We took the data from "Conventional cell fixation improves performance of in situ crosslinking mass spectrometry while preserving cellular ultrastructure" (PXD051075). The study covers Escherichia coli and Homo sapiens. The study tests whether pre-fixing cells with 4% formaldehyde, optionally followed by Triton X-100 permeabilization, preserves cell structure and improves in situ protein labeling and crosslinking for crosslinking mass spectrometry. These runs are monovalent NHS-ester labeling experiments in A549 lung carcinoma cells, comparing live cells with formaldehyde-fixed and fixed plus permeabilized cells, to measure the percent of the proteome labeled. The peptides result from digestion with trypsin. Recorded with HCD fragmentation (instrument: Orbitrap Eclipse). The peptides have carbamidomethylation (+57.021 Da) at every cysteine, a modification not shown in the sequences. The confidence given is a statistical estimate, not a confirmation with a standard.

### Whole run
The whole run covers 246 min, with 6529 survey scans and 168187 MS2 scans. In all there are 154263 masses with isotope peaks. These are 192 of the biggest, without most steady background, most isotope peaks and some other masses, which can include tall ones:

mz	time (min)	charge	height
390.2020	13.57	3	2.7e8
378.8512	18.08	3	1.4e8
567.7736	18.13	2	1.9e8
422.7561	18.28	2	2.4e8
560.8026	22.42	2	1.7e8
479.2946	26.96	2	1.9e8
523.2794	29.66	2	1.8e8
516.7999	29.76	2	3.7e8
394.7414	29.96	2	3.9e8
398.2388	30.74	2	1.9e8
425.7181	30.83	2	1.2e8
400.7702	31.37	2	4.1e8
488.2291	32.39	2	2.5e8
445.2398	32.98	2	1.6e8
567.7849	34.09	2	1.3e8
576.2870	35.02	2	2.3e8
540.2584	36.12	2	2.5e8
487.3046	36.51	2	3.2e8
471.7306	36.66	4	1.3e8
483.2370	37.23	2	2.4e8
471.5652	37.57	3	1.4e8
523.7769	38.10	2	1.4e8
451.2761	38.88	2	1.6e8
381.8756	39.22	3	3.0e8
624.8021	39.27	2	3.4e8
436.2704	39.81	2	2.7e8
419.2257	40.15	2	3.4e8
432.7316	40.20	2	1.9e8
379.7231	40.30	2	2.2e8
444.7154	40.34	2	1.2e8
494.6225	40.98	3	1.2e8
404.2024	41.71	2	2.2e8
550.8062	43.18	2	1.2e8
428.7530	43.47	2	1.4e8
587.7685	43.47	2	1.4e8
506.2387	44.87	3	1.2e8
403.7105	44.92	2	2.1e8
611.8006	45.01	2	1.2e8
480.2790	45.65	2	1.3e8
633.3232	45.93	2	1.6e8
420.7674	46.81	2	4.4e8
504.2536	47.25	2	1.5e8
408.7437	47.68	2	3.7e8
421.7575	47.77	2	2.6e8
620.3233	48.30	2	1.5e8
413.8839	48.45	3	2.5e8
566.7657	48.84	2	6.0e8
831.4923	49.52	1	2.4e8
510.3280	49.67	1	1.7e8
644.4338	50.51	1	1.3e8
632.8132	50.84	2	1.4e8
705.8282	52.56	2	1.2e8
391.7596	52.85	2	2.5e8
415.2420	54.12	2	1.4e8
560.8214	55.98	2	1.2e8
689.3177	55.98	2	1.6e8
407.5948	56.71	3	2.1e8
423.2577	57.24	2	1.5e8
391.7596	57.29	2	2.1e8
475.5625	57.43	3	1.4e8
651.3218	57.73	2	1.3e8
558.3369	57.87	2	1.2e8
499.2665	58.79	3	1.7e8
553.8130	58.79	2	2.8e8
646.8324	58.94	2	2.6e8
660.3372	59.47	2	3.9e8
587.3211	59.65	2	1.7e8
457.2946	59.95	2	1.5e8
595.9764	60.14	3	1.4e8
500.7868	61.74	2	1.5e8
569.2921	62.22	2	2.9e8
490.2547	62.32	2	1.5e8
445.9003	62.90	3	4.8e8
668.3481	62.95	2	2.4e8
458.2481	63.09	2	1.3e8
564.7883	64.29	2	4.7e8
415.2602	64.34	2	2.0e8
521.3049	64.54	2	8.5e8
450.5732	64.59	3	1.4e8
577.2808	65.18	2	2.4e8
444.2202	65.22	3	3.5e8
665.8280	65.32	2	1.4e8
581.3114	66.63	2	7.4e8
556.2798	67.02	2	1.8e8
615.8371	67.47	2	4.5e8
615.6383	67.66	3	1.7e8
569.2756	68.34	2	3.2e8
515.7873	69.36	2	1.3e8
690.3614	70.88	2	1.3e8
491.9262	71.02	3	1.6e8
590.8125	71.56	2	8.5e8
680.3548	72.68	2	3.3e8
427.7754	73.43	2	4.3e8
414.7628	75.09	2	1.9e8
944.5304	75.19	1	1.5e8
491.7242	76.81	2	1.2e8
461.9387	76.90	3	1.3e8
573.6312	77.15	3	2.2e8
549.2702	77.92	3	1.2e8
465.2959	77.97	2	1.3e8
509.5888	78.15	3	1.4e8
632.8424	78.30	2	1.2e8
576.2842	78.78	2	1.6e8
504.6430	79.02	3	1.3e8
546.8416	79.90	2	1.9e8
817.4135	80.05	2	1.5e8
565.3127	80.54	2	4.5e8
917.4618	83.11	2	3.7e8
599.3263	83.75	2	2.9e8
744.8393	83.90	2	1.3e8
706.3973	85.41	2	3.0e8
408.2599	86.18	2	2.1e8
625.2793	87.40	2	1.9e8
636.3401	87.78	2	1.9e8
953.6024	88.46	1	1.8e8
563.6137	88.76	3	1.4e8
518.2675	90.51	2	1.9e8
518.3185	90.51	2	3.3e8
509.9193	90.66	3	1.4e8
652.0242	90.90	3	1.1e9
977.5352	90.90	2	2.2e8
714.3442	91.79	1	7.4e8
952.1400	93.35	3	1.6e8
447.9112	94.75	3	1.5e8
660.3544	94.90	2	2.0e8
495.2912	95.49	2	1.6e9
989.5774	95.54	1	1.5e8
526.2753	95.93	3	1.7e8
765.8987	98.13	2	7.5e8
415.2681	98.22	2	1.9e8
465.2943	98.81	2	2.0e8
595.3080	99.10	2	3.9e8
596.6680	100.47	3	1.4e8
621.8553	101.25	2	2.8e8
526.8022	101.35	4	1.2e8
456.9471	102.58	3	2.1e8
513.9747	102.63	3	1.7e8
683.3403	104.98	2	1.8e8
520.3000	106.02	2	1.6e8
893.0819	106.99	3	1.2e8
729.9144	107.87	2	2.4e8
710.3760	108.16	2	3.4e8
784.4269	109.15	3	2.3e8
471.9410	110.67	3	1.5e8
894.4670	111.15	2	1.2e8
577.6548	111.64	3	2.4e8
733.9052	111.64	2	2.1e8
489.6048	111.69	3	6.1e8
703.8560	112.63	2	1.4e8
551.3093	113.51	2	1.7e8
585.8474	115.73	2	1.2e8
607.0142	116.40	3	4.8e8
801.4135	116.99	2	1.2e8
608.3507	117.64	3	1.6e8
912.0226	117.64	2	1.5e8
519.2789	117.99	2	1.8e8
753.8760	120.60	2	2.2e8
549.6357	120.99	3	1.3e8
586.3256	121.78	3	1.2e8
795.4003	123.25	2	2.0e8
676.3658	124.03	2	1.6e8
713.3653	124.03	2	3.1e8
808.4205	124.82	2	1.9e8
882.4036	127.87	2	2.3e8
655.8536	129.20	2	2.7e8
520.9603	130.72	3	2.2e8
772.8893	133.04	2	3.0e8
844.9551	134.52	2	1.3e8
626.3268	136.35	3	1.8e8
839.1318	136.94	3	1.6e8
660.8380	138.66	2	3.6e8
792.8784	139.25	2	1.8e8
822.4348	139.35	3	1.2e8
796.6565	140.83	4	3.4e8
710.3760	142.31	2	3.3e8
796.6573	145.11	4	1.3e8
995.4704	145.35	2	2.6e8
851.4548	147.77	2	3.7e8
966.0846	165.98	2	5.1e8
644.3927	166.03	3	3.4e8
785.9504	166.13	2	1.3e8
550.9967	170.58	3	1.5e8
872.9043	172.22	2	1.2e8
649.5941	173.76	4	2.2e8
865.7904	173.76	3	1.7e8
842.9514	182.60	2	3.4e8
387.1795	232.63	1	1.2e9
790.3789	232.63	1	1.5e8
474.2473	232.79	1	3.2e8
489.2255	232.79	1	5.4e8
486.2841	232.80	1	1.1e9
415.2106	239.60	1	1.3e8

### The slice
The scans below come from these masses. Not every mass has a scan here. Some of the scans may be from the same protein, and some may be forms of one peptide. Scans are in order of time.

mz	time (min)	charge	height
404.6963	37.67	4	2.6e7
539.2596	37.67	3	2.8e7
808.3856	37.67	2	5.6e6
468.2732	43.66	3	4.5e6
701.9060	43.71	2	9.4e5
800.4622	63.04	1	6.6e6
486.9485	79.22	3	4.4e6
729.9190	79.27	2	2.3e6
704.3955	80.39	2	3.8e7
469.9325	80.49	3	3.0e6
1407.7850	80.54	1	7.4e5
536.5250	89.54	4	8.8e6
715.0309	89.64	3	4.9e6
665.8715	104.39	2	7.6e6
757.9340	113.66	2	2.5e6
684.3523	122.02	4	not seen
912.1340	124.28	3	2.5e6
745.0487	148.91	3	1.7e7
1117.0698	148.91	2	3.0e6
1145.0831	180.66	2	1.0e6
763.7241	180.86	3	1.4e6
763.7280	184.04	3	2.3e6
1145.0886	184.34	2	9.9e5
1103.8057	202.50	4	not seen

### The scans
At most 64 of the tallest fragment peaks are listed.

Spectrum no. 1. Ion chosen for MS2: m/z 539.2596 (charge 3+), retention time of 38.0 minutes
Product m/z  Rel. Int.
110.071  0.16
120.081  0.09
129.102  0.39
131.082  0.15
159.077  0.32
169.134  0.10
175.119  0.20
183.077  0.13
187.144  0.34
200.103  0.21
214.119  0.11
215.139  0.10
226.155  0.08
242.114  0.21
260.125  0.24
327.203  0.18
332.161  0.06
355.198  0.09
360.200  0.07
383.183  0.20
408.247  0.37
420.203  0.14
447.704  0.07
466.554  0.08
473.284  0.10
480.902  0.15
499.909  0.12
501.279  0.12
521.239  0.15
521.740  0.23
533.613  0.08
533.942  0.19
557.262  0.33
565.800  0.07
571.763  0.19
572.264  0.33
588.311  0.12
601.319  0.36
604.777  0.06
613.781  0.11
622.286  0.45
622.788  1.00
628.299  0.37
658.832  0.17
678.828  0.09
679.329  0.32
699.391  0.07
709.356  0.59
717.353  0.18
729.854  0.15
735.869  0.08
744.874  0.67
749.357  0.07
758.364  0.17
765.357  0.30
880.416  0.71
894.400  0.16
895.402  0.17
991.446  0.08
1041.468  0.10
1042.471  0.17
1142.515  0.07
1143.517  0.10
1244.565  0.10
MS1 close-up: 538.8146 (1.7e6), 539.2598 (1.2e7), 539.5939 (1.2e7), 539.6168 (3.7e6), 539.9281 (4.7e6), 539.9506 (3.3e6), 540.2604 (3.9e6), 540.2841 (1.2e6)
Matched peaks:
175.119: y1+
420.203: y3+
557.262: y4+
628.299: y5+
765.357: y6+
383.183: y6++
894.400: y7+
447.704: y7++
1041.468: y8+
521.239: y8++
1142.515: y9+
571.763: y9++
622.286: y10++
678.828: y11++
159.077: b2+
260.125: b3+
749.357: y13-NH3++
242.114: b3-H2O+
355.198: b4-H2O+
131.082: a2+
110.071: imm(H)
120.081: imm(F)
895.402: y7+ 13C
1143.517: y9+ 13C
Candidate sequences: {"TGTITTFEHAHNMR": "very high"}
Protein: Elongation factor 2 (EEF2, P13639)

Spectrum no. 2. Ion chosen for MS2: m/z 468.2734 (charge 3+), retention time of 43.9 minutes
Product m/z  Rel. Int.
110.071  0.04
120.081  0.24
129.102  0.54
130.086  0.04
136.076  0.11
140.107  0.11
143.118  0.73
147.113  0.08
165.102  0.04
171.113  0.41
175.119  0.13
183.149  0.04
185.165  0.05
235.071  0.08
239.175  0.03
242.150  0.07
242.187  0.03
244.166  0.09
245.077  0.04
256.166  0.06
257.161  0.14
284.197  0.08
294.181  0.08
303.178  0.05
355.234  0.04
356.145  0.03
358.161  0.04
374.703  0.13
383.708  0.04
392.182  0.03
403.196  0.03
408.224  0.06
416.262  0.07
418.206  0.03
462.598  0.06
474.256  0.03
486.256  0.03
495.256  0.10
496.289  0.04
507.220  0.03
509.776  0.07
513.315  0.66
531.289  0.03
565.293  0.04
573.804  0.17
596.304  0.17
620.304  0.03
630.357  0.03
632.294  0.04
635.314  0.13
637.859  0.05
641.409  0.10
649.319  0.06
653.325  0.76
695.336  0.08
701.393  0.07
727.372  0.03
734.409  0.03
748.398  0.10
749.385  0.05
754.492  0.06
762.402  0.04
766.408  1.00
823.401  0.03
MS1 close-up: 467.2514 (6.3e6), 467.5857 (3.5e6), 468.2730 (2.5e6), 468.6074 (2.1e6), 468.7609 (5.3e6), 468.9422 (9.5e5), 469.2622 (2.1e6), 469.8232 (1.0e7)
Matched peaks:
175.119: y1+
303.178: y2+
416.262: y3+
513.315: y4+
257.161: y4++
641.409: y5+
754.492: y6+
637.859: y10++
486.256: b4+
649.319: b5+
762.402: b6+
496.289: y4-NH3+
356.145: b3-NH3+
632.294: b5-NH3+
734.409: a6+
462.598: parent-NH3+++
358.161: int(EDL)
392.182: int(DLY)
136.076: imm(Y)
Candidate sequences: {"KEDLYLKPIQR": "very high"}
Protein: Elongation factor 2 (EEF2, P13639)

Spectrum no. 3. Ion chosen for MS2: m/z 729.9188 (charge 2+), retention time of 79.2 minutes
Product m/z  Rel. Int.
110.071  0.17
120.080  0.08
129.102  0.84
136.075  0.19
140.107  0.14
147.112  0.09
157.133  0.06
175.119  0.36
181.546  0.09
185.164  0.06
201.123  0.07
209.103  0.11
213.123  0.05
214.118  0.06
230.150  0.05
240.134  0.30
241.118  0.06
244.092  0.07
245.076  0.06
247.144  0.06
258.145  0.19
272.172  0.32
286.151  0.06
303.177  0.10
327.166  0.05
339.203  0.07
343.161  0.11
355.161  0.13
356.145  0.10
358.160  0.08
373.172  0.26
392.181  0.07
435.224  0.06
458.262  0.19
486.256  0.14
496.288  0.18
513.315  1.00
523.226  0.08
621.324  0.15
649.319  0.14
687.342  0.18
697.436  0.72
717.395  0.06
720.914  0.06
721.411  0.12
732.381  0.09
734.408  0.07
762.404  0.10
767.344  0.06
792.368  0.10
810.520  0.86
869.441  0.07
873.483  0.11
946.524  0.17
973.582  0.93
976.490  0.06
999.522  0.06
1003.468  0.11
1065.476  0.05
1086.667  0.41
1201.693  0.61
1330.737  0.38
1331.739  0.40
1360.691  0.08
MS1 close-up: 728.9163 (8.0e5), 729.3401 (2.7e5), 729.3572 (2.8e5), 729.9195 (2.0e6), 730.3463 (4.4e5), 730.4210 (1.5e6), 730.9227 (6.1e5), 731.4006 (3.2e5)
Relative to scan 2, this peptide measures about 56.02 Da heavier. Recurring here: that scan's b4+, b5+, b6+, y1+, y2+ and y4+. Shifted by that mass: scan 2's y5+ to 697.436, y6+ to 810.520.
Matched peaks:
175.119: y1+
303.177: y2+
513.315: y4+
697.436: y5+
810.520: y6+
973.582: y7+
1086.667: y8+
1201.693: y9+
1330.737: y10+
258.145: b2+
373.172: b3+
486.256: b4+
649.319: b5+
762.404: b6+
946.524: b7+
286.151: y2-NH3+
496.288: y4-NH3+
240.134: b2-H2O+
241.118: b2-NH3+
355.161: b3-H2O+
356.145: b3-NH3+
230.150: a2+
458.262: a4+
621.324: a5+
734.408: a6+
720.914: parent-H2O++
721.411: parent-NH3++
245.076: int(ED)
339.203: int(PIQ)
358.160: int(EDL)
392.181: int(DLY)
136.075: imm(Y)
1331.739: y10+ 13C
Candidate sequences: {"KEDLYLK[+56.0262]PIQR": "high"}
Protein: Elongation factor 2 (EEF2, P13639)

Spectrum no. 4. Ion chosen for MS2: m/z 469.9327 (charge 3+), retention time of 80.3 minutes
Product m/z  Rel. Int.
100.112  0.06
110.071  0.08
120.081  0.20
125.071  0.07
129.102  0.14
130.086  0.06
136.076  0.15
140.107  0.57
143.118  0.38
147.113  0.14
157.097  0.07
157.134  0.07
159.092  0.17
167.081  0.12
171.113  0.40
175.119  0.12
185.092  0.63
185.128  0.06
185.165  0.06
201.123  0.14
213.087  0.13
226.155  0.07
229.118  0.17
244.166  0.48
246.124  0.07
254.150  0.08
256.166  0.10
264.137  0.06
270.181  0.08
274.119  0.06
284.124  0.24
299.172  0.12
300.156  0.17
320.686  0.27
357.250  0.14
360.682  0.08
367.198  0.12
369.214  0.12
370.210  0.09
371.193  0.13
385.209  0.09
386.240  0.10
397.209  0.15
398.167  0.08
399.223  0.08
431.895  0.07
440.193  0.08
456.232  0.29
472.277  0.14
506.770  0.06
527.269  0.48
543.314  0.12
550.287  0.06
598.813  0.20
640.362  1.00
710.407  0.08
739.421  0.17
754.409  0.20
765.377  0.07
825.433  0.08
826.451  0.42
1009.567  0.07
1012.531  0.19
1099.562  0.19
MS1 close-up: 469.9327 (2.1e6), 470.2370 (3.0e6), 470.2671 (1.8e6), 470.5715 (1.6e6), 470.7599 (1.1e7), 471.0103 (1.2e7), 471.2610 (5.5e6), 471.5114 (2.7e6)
Matched peaks:
147.113: y1+
244.166: y2+
357.250: y3+
472.277: y4+
543.314: y5+
640.362: y6+
320.686: y6++
754.409: y7+
1009.567: y9+
171.113: b2+
270.181: b3+
399.223: b4+
129.102: y1-H2O+
130.086: y1-NH3+
226.155: y2-H2O+
143.118: a2+
284.124: int(PAD)
300.156: int(AVE)
367.198: int(EAK[+56.0262]-H2O)
370.210: int(AK[+56.0262]N)
371.193: int(AVEA)
385.209: int(EAK[+56.0262])
397.209: int(PADL)
398.167: int(NPAD)
Candidate sequences: {"VAVEAK[+56.0262]NPADLPK": "high"}
Protein: Elongation factor 2 (EEF2, P13639)

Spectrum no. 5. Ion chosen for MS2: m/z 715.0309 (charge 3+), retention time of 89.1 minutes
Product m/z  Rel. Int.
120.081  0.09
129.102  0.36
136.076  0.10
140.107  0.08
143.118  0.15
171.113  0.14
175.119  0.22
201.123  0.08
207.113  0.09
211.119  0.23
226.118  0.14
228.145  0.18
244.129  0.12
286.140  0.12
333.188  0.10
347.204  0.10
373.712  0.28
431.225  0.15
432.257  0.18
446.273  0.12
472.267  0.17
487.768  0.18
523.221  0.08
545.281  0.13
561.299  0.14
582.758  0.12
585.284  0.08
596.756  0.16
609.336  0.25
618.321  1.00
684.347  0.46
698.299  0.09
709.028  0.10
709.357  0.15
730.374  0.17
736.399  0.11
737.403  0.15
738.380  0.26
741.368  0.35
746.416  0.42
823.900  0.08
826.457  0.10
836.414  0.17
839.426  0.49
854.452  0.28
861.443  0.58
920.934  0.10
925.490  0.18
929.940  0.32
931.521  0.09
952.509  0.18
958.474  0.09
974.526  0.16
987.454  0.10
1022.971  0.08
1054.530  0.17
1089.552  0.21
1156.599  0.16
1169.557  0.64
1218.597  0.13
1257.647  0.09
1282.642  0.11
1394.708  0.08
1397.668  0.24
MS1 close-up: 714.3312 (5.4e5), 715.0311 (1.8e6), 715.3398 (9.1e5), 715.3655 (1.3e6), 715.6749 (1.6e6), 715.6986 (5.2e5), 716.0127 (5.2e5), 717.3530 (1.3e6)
Matched peaks:
175.119: y1+
333.188: y3+
432.257: y4+
561.299: y5+
618.321: y6+
746.416: y7+
373.712: y7++
861.443: y8+
431.225: y8++
974.526: y9+
487.768: y9++
1089.552: y10+
545.281: y10++
1218.597: y11+
730.374: y14++
836.414: y16++
958.474: y18++
228.145: b2+
472.267: b4+
684.347: b6+
741.368: b7+
854.452: b8+
925.490: b9+
1054.530: b10+
1169.557: b11+
585.284: b11++
1282.642: b12+
1397.668: b13+
211.119: b2-NH3+
826.457: a8+
709.028: parent-H2O+++
709.357: parent-NH3+++
244.129: int(DK)
120.081: imm(F)
Candidate sequences: {"ARPFPDGLAEDIDKGEVSAR": "very high"}
Protein: Elongation factor 2 (EEF2, P13639)
Looks chimeric with: VADPDHDHTGFLTEYVATR [z=3] - b2+ 171.113, b3+ 286.140, y3+ 347.204, y4+ 446.273, y5+ 609.336, y6+ 738.380, y7+ 839.426, y8+ 952.509, y10+ 1156.599, y11+ 1257.647, y12+ 1394.708

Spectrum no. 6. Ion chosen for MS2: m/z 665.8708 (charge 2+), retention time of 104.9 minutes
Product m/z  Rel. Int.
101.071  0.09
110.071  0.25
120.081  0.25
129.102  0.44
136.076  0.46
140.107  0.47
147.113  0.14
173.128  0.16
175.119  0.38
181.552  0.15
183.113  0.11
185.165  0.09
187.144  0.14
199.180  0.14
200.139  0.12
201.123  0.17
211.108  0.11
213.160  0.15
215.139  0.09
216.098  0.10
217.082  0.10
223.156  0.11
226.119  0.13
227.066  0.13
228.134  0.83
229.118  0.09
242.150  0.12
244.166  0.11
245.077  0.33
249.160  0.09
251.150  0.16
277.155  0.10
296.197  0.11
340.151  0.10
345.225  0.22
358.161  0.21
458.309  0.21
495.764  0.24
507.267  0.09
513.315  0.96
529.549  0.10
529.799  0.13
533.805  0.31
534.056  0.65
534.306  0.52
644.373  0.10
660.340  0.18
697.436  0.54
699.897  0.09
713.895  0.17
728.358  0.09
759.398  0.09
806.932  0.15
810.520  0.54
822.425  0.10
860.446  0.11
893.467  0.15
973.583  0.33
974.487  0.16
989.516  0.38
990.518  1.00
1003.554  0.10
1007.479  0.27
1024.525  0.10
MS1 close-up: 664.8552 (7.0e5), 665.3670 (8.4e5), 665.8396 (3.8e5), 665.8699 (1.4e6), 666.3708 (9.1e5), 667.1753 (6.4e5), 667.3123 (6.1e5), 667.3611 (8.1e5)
Compared with scan 3, the neutral mass is about 128.10 Da lighter. Recurring here: scan 3's y1+, y4+, y5+, y6+ and y7+. Shifted by that mass: that scan's b3+ to 245.077 (b2+ here), b4+ to 358.161 (b3+ here).
Matched peaks:
175.119: y1+
513.315: y4+
697.436: y5+
810.520: y6+
973.583: y7+
245.077: b2+
358.161: b3+
227.066: b2-H2O+
340.151: b3-H2O+
217.082: a2+
101.071: imm(Q)
136.076: imm(Y)
Candidate sequences: {"EDLYLK[+56.0262]PIQR": "high"}
Protein: Elongation factor 2 (EEF2, P13639)

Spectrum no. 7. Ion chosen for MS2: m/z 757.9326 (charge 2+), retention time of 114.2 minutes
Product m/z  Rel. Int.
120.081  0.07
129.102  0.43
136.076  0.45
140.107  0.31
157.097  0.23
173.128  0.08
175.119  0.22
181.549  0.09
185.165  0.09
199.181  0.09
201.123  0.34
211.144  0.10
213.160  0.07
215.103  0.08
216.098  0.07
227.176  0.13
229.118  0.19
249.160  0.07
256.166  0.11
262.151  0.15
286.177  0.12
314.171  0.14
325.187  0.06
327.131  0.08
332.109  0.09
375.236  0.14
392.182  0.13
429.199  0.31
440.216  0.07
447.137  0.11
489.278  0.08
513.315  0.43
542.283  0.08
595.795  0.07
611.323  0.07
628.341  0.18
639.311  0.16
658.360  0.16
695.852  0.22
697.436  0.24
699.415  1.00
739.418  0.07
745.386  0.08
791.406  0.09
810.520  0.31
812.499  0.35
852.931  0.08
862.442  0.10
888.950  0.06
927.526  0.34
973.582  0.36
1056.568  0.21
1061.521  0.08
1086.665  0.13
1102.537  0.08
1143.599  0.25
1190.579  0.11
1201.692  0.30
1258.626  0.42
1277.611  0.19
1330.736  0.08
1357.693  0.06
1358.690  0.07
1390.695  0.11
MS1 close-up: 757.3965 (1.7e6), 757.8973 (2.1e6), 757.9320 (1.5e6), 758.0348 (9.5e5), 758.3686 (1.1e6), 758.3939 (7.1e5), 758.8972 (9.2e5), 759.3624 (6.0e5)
Compared with scan 3, the neutral mass is about 56.03 Da heavier. The peaks in common include that scan's y1+, y4+, y5+, y6+, y7+, y8+, y9+ and y10+. Moved by the same mass: scan 3's b2+ to 314.171, b3+ to 429.199, b4+ to 542.283.
Matched peaks:
175.119: y1+
513.315: y4+
697.436: y5+
810.520: y6+
973.582: y7+
1086.665: y8+
1201.692: y9+
1330.736: y10+
314.171: b2+
429.199: b3+
542.283: b4+
286.177: a2+
392.182: int(DLY)
136.076: imm(Y)
Candidate sequences: {"K[+56.0262]EDLYLK[+56.0262]PIQR": "high"}
Protein: Elongation factor 2 (EEF2, P13639)

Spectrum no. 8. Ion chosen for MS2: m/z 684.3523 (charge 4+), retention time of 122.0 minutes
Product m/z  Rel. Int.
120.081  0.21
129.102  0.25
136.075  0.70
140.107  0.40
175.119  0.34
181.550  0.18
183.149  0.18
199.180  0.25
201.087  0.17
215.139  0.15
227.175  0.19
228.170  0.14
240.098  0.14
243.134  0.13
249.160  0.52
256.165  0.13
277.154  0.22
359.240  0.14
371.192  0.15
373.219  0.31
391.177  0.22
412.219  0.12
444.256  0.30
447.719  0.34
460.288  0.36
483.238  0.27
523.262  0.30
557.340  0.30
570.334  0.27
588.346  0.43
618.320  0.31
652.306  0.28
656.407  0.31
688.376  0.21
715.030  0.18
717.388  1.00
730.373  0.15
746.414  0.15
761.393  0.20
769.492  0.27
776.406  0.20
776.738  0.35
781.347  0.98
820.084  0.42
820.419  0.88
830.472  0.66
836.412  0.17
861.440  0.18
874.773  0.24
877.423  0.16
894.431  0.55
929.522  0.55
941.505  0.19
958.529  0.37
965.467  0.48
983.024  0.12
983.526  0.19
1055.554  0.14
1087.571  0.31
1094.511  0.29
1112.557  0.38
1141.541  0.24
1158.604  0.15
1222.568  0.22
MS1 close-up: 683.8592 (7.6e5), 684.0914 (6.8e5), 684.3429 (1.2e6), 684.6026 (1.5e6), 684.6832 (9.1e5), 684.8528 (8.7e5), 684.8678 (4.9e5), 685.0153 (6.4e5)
Matched peaks:
175.119: y1+
618.320: y6+
746.414: y7+
861.440: y8+
730.373: y14++
836.412: y16++
715.030: y20+++
776.406: y21+++
820.084: y22+++
277.154: b2+
249.160: a2+
371.192: int(GLAE)
120.081: imm(F)
136.075: imm(Y)
776.738: y21+++ 13C
820.419: y22+++ 13C
Candidate sequences: {"LYMK[+56.0262]ARPFPDGLAEDIDKGEVSAR": "low"}
Protein: Elongation factor 2 (EEF2, P13639), if the peptide is right

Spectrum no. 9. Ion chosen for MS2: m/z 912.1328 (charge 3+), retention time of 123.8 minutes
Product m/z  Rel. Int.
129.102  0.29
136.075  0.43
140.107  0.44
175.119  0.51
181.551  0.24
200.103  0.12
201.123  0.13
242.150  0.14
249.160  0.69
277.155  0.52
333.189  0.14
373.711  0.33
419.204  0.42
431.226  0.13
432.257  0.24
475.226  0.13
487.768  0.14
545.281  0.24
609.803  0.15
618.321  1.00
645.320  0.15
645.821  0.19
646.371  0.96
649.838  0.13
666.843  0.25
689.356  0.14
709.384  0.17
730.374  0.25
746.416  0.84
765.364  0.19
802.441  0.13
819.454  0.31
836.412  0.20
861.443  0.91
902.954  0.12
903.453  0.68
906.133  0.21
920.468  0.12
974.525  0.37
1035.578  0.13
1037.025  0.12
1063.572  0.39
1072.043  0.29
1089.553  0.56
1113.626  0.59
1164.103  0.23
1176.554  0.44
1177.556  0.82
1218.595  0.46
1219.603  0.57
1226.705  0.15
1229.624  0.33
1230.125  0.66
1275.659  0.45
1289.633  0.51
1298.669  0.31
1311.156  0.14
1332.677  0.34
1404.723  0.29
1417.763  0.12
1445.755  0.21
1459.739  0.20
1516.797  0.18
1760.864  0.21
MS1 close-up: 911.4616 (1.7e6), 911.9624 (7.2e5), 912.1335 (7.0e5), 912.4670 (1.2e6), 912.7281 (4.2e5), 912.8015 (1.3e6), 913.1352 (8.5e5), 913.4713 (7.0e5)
Relative to scan 5, the neutral mass is about 591.31 Da heavier. Shared peaks include that scan's y8++, y9+, y9++, y10+, y10++, y11+, y14++ and y16++. Moved by the same mass: that scan's b2+ to 819.454 (b6+ here), b4+ to 1063.572 (b8+ here), b6+ to 1275.659 (b10+ here), b7+ to 1332.677 (b11+ here), b8+ to 1445.755 (b12+ here).
Matched peaks:
175.119: y1+
333.189: y3+
432.257: y4+
618.321: y6+
746.416: y7+
373.711: y7++
861.443: y8+
431.226: y8++
974.525: y9+
487.768: y9++
1089.553: y10+
545.281: y10++
1218.595: y11+
609.803: y11++
1289.633: y12+
645.320: y12++
1459.739: y14+
730.374: y14++
836.412: y16++
1072.043: y20++
1164.103: y21++
1229.624: y22++
1311.156: y23++
277.155: b2+
819.454: b6+
1063.572: b8+
1275.659: b10+
1332.677: b11+
666.843: b11++
1445.755: b12+
1516.797: b13+
1760.864: b15+
249.160: a2+
1035.578: a8+
1417.763: a12+
906.133: parent-H2O+++
242.150: int(GLA)
136.075: imm(Y)
645.821: y12++ 13C
1219.603: y11+ 13C
1230.125: y22++ 13C
Candidate sequences: {"LYMK[+56.0262]ARPFPDGLAEDIDKGEVSAR": "high"}
Protein: Elongation factor 2 (EEF2, P13639)

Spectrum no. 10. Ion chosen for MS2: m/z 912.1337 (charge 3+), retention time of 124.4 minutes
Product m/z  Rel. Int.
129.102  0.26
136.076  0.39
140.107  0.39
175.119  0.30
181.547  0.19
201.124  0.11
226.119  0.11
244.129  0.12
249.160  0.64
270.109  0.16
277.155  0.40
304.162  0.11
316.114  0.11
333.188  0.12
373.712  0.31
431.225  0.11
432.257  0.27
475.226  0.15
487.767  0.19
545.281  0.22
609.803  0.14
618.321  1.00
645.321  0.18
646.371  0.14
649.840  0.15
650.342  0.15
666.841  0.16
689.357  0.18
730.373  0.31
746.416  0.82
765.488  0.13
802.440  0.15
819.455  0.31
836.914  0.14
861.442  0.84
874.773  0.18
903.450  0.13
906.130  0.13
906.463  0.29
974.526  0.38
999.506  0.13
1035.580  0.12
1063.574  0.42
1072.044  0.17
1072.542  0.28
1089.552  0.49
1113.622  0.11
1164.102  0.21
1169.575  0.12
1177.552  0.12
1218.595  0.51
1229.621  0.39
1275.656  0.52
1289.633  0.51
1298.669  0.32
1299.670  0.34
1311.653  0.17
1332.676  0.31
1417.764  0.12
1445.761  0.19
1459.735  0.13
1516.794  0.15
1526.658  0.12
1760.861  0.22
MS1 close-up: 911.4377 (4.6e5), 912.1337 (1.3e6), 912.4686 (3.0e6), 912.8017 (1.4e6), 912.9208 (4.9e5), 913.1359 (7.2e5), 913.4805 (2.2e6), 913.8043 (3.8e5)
The same precursor as scan 9. Recurring here: scan 9's y11++, y12+, y12++, y14+, y14++, y20++, y21++ and y22++.
Matched peaks:
175.119: y1+
333.188: y3+
432.257: y4+
618.321: y6+
746.416: y7+
373.712: y7++
861.442: y8+
431.225: y8++
974.526: y9+
487.767: y9++
1089.552: y10+
545.281: y10++
1218.595: y11+
609.803: y11++
1289.633: y12+
645.321: y12++
1459.735: y14+
730.373: y14++
1072.044: y20++
1164.102: y21++
1229.621: y22++
277.155: b2+
819.455: b6+
1063.574: b8+
1275.656: b10+
1332.676: b11+
666.841: b11++
1445.761: b12+
1516.794: b13+
1760.861: b15+
249.160: a2+
1035.580: a8+
1417.764: a12+
906.130: parent-H2O+++
906.463: parent-NH3+++
244.129: int(DK)
270.109: int(PDG)
316.114: int(AED)
136.076: imm(Y)
1072.542: y20++ 13C
Candidate sequences: {"LYMK[+56.0262]ARPFPDGLAEDIDKGEVSAR": "high"}
Protein: Elongation factor 2 (EEF2, P13639)

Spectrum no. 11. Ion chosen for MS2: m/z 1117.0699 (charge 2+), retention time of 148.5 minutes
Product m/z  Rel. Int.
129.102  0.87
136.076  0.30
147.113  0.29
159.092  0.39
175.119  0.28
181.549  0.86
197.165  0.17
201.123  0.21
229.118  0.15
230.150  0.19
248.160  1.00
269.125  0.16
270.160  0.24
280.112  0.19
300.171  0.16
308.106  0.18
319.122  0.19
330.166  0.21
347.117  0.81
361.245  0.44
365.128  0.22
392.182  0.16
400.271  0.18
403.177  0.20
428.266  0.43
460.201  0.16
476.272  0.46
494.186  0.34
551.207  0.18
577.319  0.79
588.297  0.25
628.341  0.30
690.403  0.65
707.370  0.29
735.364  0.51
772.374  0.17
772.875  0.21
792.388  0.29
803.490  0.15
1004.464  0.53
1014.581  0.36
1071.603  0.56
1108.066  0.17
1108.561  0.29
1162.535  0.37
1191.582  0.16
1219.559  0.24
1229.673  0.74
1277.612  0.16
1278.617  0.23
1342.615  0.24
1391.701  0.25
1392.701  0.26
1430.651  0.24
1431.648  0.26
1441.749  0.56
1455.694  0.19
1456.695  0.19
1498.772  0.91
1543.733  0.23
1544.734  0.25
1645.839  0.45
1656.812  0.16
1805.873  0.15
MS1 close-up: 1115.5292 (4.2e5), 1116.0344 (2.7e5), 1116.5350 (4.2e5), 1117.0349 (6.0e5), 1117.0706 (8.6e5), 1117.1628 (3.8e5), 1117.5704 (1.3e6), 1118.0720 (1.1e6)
Matched peaks:
147.113: y1+
248.160: y2+
361.245: y3+
476.272: y4+
577.319: y5+
690.403: y6+
803.490: y7+
1014.581: y9+
1071.603: y10+
1229.673: y12+
1441.749: y14+
1498.772: y15+
1645.839: y16+
1805.873: y17+
428.266: b3+
588.297: b4+
735.364: b5+
792.388: b6+
1004.464: b8+
1162.535: b10+
1219.559: b11+
1430.651: b13+
1543.733: b14+
772.374: b14++
1656.812: b15+
129.102: y1-H2O+
230.150: y2-H2O+
400.271: a3+
707.370: a5+
1108.066: parent-H2O++
1108.561: parent-NH3++
201.123: int(DI-CO)
229.118: int(DI)
269.125: int(GPN)
280.112: int(CF-CO)
300.171: int(IW)
308.106: int(CF)
319.122: int(WC-CO)
330.166: int(LTD)
347.117: int(WC)
365.128: int(CFG)
460.201: int(IWC)
494.186: int(WCF)
551.207: int(WCFG)
159.092: imm(W)
772.875: b14++ 13C
1431.648: b13+ 13C
1544.734: b14+ 13C
Candidate sequences: {"KIWCFGPDGTGPNILTDITK": "very high"}
Protein: Elongation factor 2 (EEF2, P13639)

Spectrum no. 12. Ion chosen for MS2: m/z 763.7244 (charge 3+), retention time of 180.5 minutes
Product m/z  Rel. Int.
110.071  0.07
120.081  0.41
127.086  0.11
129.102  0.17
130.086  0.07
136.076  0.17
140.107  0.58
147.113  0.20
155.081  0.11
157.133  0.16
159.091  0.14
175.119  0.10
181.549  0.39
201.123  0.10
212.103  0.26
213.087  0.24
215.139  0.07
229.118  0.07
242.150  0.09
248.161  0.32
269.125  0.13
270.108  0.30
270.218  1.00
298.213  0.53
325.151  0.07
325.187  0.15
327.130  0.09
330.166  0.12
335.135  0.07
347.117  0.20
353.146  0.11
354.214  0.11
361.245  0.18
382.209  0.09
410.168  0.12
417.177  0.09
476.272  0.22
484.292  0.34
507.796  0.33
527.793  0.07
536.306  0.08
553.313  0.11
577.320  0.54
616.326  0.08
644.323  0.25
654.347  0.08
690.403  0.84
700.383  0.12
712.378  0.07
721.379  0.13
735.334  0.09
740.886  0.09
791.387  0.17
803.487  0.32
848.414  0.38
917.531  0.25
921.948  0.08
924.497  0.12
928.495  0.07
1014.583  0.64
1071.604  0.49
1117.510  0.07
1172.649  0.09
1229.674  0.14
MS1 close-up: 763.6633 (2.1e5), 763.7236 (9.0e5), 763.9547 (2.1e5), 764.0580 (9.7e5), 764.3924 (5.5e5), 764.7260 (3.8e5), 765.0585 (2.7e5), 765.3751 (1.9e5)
Compared with scan 11, this peptide measures about 56.03 Da heavier. The peaks in common include that scan's y3+, y4+, y5+, y6+, y7+, y9+, y10+ and y12+. Moved by the same mass: that scan's b3+ to 484.292, b4+ to 644.323, b5+ to 791.387, b6+ to 848.414.
Matched peaks:
147.113: y1+
248.161: y2+
361.245: y3+
476.272: y4+
577.320: y5+
690.403: y6+
803.487: y7+
917.531: y8+
1014.583: y9+
507.796: y9++
1071.604: y10+
536.306: y10++
1172.649: y11+
1229.674: y12+
721.379: y14++
298.213: b2+
484.292: b3+
644.323: b4+
791.387: b5+
848.414: b6+
1117.510: b9+
129.102: y1-H2O+
130.086: y1-NH3+
527.793: y10-NH3++
712.378: y14-H2O++
740.886: y15-H2O++
735.334: b13-NH3++
157.133: a1+
270.218: a2+
616.326: a4+
127.086: int(GP-CO)
155.081: int(GP)
201.123: int(DI-CO)
212.103: int(PN)
213.087: int(PD)
215.139: int(LT)
229.118: int(DI)
269.125: int(GPN)
270.108: int(GPD)
325.187: int(PNI)
327.130: int(GPDG)
330.166: int(LTD)
347.117: int(WC)
382.209: int(GPNI)
417.177: int(FGPD)
654.347: int(PNILTD)
120.081: imm(F)
159.091: imm(W)
Candidate sequences: {"K[+56.0262]IWCFGPDGTGPNILTDITK": "high"}
Protein: Elongation factor 2 (EEF2, P13639)

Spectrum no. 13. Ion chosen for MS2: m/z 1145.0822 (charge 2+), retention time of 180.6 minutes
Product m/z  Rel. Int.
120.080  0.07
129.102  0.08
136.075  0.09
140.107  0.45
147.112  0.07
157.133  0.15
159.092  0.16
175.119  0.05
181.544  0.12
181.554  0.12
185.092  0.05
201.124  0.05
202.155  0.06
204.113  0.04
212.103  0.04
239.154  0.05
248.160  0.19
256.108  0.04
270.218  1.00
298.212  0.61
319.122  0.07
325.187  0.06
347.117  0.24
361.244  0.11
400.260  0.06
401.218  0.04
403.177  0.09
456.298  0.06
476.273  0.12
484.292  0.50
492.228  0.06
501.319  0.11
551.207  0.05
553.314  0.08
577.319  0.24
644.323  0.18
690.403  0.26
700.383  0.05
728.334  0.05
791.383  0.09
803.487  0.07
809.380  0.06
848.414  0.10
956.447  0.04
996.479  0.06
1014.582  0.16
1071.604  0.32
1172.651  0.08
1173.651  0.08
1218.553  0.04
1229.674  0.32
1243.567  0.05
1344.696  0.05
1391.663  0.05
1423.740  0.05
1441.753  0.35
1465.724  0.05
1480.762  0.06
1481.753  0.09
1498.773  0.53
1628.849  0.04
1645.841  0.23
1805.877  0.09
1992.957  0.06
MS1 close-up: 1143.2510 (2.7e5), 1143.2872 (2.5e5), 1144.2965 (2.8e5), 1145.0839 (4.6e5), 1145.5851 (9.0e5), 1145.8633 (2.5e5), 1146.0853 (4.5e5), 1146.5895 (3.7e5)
The same neutral mass as scan 12, in a different charge state and at about the same time. Shared peaks include that scan's y4+, y5+, y6+, y7+, y9+, y10+, y11+ and y12+.
Matched peaks:
147.112: y1+
248.160: y2+
361.244: y3+
476.273: y4+
577.319: y5+
690.403: y6+
803.487: y7+
1014.582: y9+
1071.604: y10+
1172.651: y11+
1229.674: y12+
1344.696: y13+
1441.753: y14+
1498.773: y15+
1645.841: y16+
1805.877: y17+
996.479: y18++
298.212: b2+
484.292: b3+
644.323: b4+
791.383: b5+
848.414: b6+
1218.553: b10+
129.102: y1-H2O+
1423.740: y14-H2O+
1480.762: y15-H2O+
1481.753: y15-NH3+
956.447: b17-NH3++
157.133: a1+
270.218: a2+
456.298: a3+
212.103: int(PN)
319.122: int(WC-CO)
325.187: int(PNI)
347.117: int(WC)
551.207: int(WCFG)
120.080: imm(F)
159.092: imm(W)
1173.651: y11+ 13C
Candidate sequences: {"K[+56.0262]IWCFGPDGTGPNILTDITK": "high"}
Protein: Elongation factor 2 (EEF2, P13639)

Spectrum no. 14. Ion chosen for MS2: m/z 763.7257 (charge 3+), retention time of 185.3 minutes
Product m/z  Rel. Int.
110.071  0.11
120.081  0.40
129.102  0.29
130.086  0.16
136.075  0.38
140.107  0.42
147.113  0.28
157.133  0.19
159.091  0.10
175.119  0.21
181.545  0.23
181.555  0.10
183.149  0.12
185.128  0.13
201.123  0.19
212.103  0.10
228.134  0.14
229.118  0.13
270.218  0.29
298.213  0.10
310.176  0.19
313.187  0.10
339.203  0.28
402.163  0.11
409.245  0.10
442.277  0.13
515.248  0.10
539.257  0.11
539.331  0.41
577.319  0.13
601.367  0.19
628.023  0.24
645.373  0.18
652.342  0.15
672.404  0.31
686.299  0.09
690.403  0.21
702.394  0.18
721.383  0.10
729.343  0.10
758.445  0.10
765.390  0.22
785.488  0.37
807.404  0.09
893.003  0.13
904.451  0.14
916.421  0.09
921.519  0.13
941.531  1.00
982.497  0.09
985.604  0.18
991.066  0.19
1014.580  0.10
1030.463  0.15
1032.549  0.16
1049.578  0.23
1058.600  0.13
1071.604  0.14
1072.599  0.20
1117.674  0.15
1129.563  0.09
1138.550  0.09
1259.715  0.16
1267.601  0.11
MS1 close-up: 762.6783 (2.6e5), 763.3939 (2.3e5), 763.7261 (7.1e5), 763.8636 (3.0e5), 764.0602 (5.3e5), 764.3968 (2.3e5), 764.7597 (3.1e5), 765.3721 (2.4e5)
Matched peaks:
147.113: y1+
577.319: y5+
690.403: y6+
1014.580: y9+
1071.604: y10+
721.383: y14++
298.213: b2+
129.102: y1-H2O+
130.086: y1-NH3+
157.133: a1+
270.218: a2+
120.081: imm(F)
159.091: imm(W)
Candidate sequences: {"K[+56.0262]IWCFGPDGTGPNILTDITK": "low"}
Protein: Elongation factor 2 (EEF2, P13639), if the peptide is right

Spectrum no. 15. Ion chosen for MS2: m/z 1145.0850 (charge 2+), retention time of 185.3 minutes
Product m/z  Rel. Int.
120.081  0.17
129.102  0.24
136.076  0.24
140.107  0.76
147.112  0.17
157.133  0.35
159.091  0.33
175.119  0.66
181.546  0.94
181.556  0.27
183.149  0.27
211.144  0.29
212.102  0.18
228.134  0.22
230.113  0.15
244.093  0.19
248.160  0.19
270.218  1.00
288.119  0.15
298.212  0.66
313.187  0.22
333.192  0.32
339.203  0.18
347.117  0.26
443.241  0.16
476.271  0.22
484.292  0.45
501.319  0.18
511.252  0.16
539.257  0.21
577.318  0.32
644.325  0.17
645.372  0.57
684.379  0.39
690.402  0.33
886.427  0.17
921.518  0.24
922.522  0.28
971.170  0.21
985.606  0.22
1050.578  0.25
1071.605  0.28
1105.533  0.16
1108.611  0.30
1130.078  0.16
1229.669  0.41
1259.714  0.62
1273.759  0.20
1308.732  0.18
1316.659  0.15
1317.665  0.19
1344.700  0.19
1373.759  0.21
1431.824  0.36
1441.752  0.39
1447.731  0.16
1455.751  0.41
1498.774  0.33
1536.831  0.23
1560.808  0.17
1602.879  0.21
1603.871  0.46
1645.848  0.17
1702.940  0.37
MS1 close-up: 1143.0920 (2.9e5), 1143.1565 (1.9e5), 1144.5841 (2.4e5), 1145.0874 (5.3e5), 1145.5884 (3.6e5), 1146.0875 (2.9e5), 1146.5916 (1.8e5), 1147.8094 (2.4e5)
The same neutral mass as scan 12, in a different charge state, but 5 min later. The peaks in common include that scan's b4+, y1+, y2+, y4+, y5+, y6+, y10+ and y12+.
Matched peaks:
147.112: y1+
248.160: y2+
476.271: y4+
577.318: y5+
690.402: y6+
1071.605: y10+
1229.669: y12+
1344.700: y13+
1441.752: y14+
1498.774: y15+
1645.848: y16+
298.212: b2+
484.292: b3+
644.325: b4+
129.102: y1-H2O+
157.133: a1+
270.218: a2+
120.081: imm(F)
159.091: imm(W)
Candidate sequences: {"K[+56.0262]IWCFGPDGTGPNILTDITK": "high"}
Protein: Elongation factor 2 (EEF2, P13639)

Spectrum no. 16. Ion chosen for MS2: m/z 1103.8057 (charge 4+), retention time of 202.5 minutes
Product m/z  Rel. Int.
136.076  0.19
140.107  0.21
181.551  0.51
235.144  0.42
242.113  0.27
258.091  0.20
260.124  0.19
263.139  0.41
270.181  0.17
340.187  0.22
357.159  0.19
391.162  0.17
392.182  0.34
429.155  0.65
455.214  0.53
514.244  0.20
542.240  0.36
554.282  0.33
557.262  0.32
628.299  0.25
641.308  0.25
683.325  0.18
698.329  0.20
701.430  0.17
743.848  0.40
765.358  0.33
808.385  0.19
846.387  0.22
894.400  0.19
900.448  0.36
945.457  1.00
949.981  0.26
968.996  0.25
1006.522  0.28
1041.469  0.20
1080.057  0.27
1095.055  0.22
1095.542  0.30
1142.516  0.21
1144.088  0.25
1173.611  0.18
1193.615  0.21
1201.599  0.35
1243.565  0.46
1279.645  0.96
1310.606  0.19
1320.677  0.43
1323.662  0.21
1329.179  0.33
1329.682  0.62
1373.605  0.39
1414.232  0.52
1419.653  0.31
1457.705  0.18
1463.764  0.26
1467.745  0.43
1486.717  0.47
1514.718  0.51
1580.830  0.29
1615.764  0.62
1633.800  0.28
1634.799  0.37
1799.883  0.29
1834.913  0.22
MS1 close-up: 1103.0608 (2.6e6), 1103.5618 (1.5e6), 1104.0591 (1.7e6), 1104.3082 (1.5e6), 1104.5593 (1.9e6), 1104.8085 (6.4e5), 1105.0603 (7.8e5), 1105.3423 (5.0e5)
Relative to scan 1, this peptide measures about 2796.44 Da heavier. Recurring here: that scan's y4+, y5+, y6+, y7+, y8+ and y9+.
Matched peaks:
557.262: y4+
628.299: y5+
765.358: y6+
894.400: y7+
1041.469: y8+
1142.516: y9+
1243.565: y10+
1457.705: y12+
1514.718: y13+
1615.764: y14+
808.385: y14++
1799.883: y15+
900.448: y15++
949.981: y16++
1006.522: y17++
1080.057: y18++
1144.088: y19++
1201.599: y20++
1279.645: y22++
1329.179: y23++
1414.232: y25++
1463.764: y26++
263.139: b2+
392.182: b3+
846.387: b7+
945.457: b8+
1373.605: b12+
1320.677: y23-NH3++
235.144: a2+
242.113: int(TGT-H2O)
258.091: int(PC)
260.124: int(TGT)
270.181: int(IVG)
340.187: int(EPI)
357.159: int(VPC)
391.162: int(DQF)
429.155: int(PCGN)
455.214: int(PIED)
542.240: int(PCGNI)
554.282: int(PIEDV)
641.308: int(PCGNIV)
136.076: imm(Y)
1329.682: y23++ 13C
Candidate sequences: {"YVEPIEDVPCGNIVGLVGVDQFLVK[+56.0262]TGTITTFEHAHNMR": "high"}
Protein: Elongation factor 2 (EEF2, P13639)

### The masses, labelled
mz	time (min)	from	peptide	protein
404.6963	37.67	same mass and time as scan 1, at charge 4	TGTITTFEHAHNMR	EEF2
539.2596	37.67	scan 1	TGTITTFEHAHNMR	EEF2
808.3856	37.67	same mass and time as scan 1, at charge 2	TGTITTFEHAHNMR	EEF2
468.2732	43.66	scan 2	KEDLYLKPIQR	EEF2
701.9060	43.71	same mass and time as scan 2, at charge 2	KEDLYLKPIQR	EEF2
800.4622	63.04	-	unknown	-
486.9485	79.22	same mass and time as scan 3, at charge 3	KEDLYLK[+56.0262]PIQR	EEF2
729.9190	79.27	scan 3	KEDLYLK[+56.0262]PIQR	EEF2
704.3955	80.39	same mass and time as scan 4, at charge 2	VAVEAK[+56.0262]NPADLPK	EEF2
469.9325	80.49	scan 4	VAVEAK[+56.0262]NPADLPK	EEF2
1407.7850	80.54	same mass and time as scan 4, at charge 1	VAVEAK[+56.0262]NPADLPK	EEF2
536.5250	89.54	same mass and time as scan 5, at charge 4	ARPFPDGLAEDIDKGEVSAR	EEF2
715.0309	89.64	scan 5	ARPFPDGLAEDIDKGEVSAR	EEF2
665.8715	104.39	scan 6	EDLYLK[+56.0262]PIQR	EEF2
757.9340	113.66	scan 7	K[+56.0262]EDLYLK[+56.0262]PIQR	EEF2
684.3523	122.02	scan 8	LYMK[+56.0262]ARPFPDGLAEDIDKGEVSAR (only a guess)	EEF2, if the peptide is right
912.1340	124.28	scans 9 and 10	LYMK[+56.0262]ARPFPDGLAEDIDKGEVSAR	EEF2
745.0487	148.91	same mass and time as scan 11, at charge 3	KIWCFGPDGTGPNILTDITK	EEF2
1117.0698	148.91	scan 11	KIWCFGPDGTGPNILTDITK	EEF2
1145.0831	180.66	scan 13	K[+56.0262]IWCFGPDGTGPNILTDITK	EEF2
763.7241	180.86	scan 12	K[+56.0262]IWCFGPDGTGPNILTDITK	EEF2
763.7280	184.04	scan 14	K[+56.0262]IWCFGPDGTGPNILTDITK (only a guess)	EEF2, if the peptide is right
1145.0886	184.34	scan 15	K[+56.0262]IWCFGPDGTGPNILTDITK	EEF2
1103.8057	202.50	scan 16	YVEPIEDVPCGNIVGLVGVDQFLVK[+56.0262]TGTITTFEHAHNMR	EEF2

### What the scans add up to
- Scans 1, 2, 3, 4, 5, 6, 7, 9, 10, 11, 12, 13, 15 and 16: 8 peptides of Elongation factor 2 (EEF2, P13639). These scans cover residues 439-449, 457-495, 507-519, 602-625 and 648-667 of its 858 residues. Scans 8 and 14 may belong here too.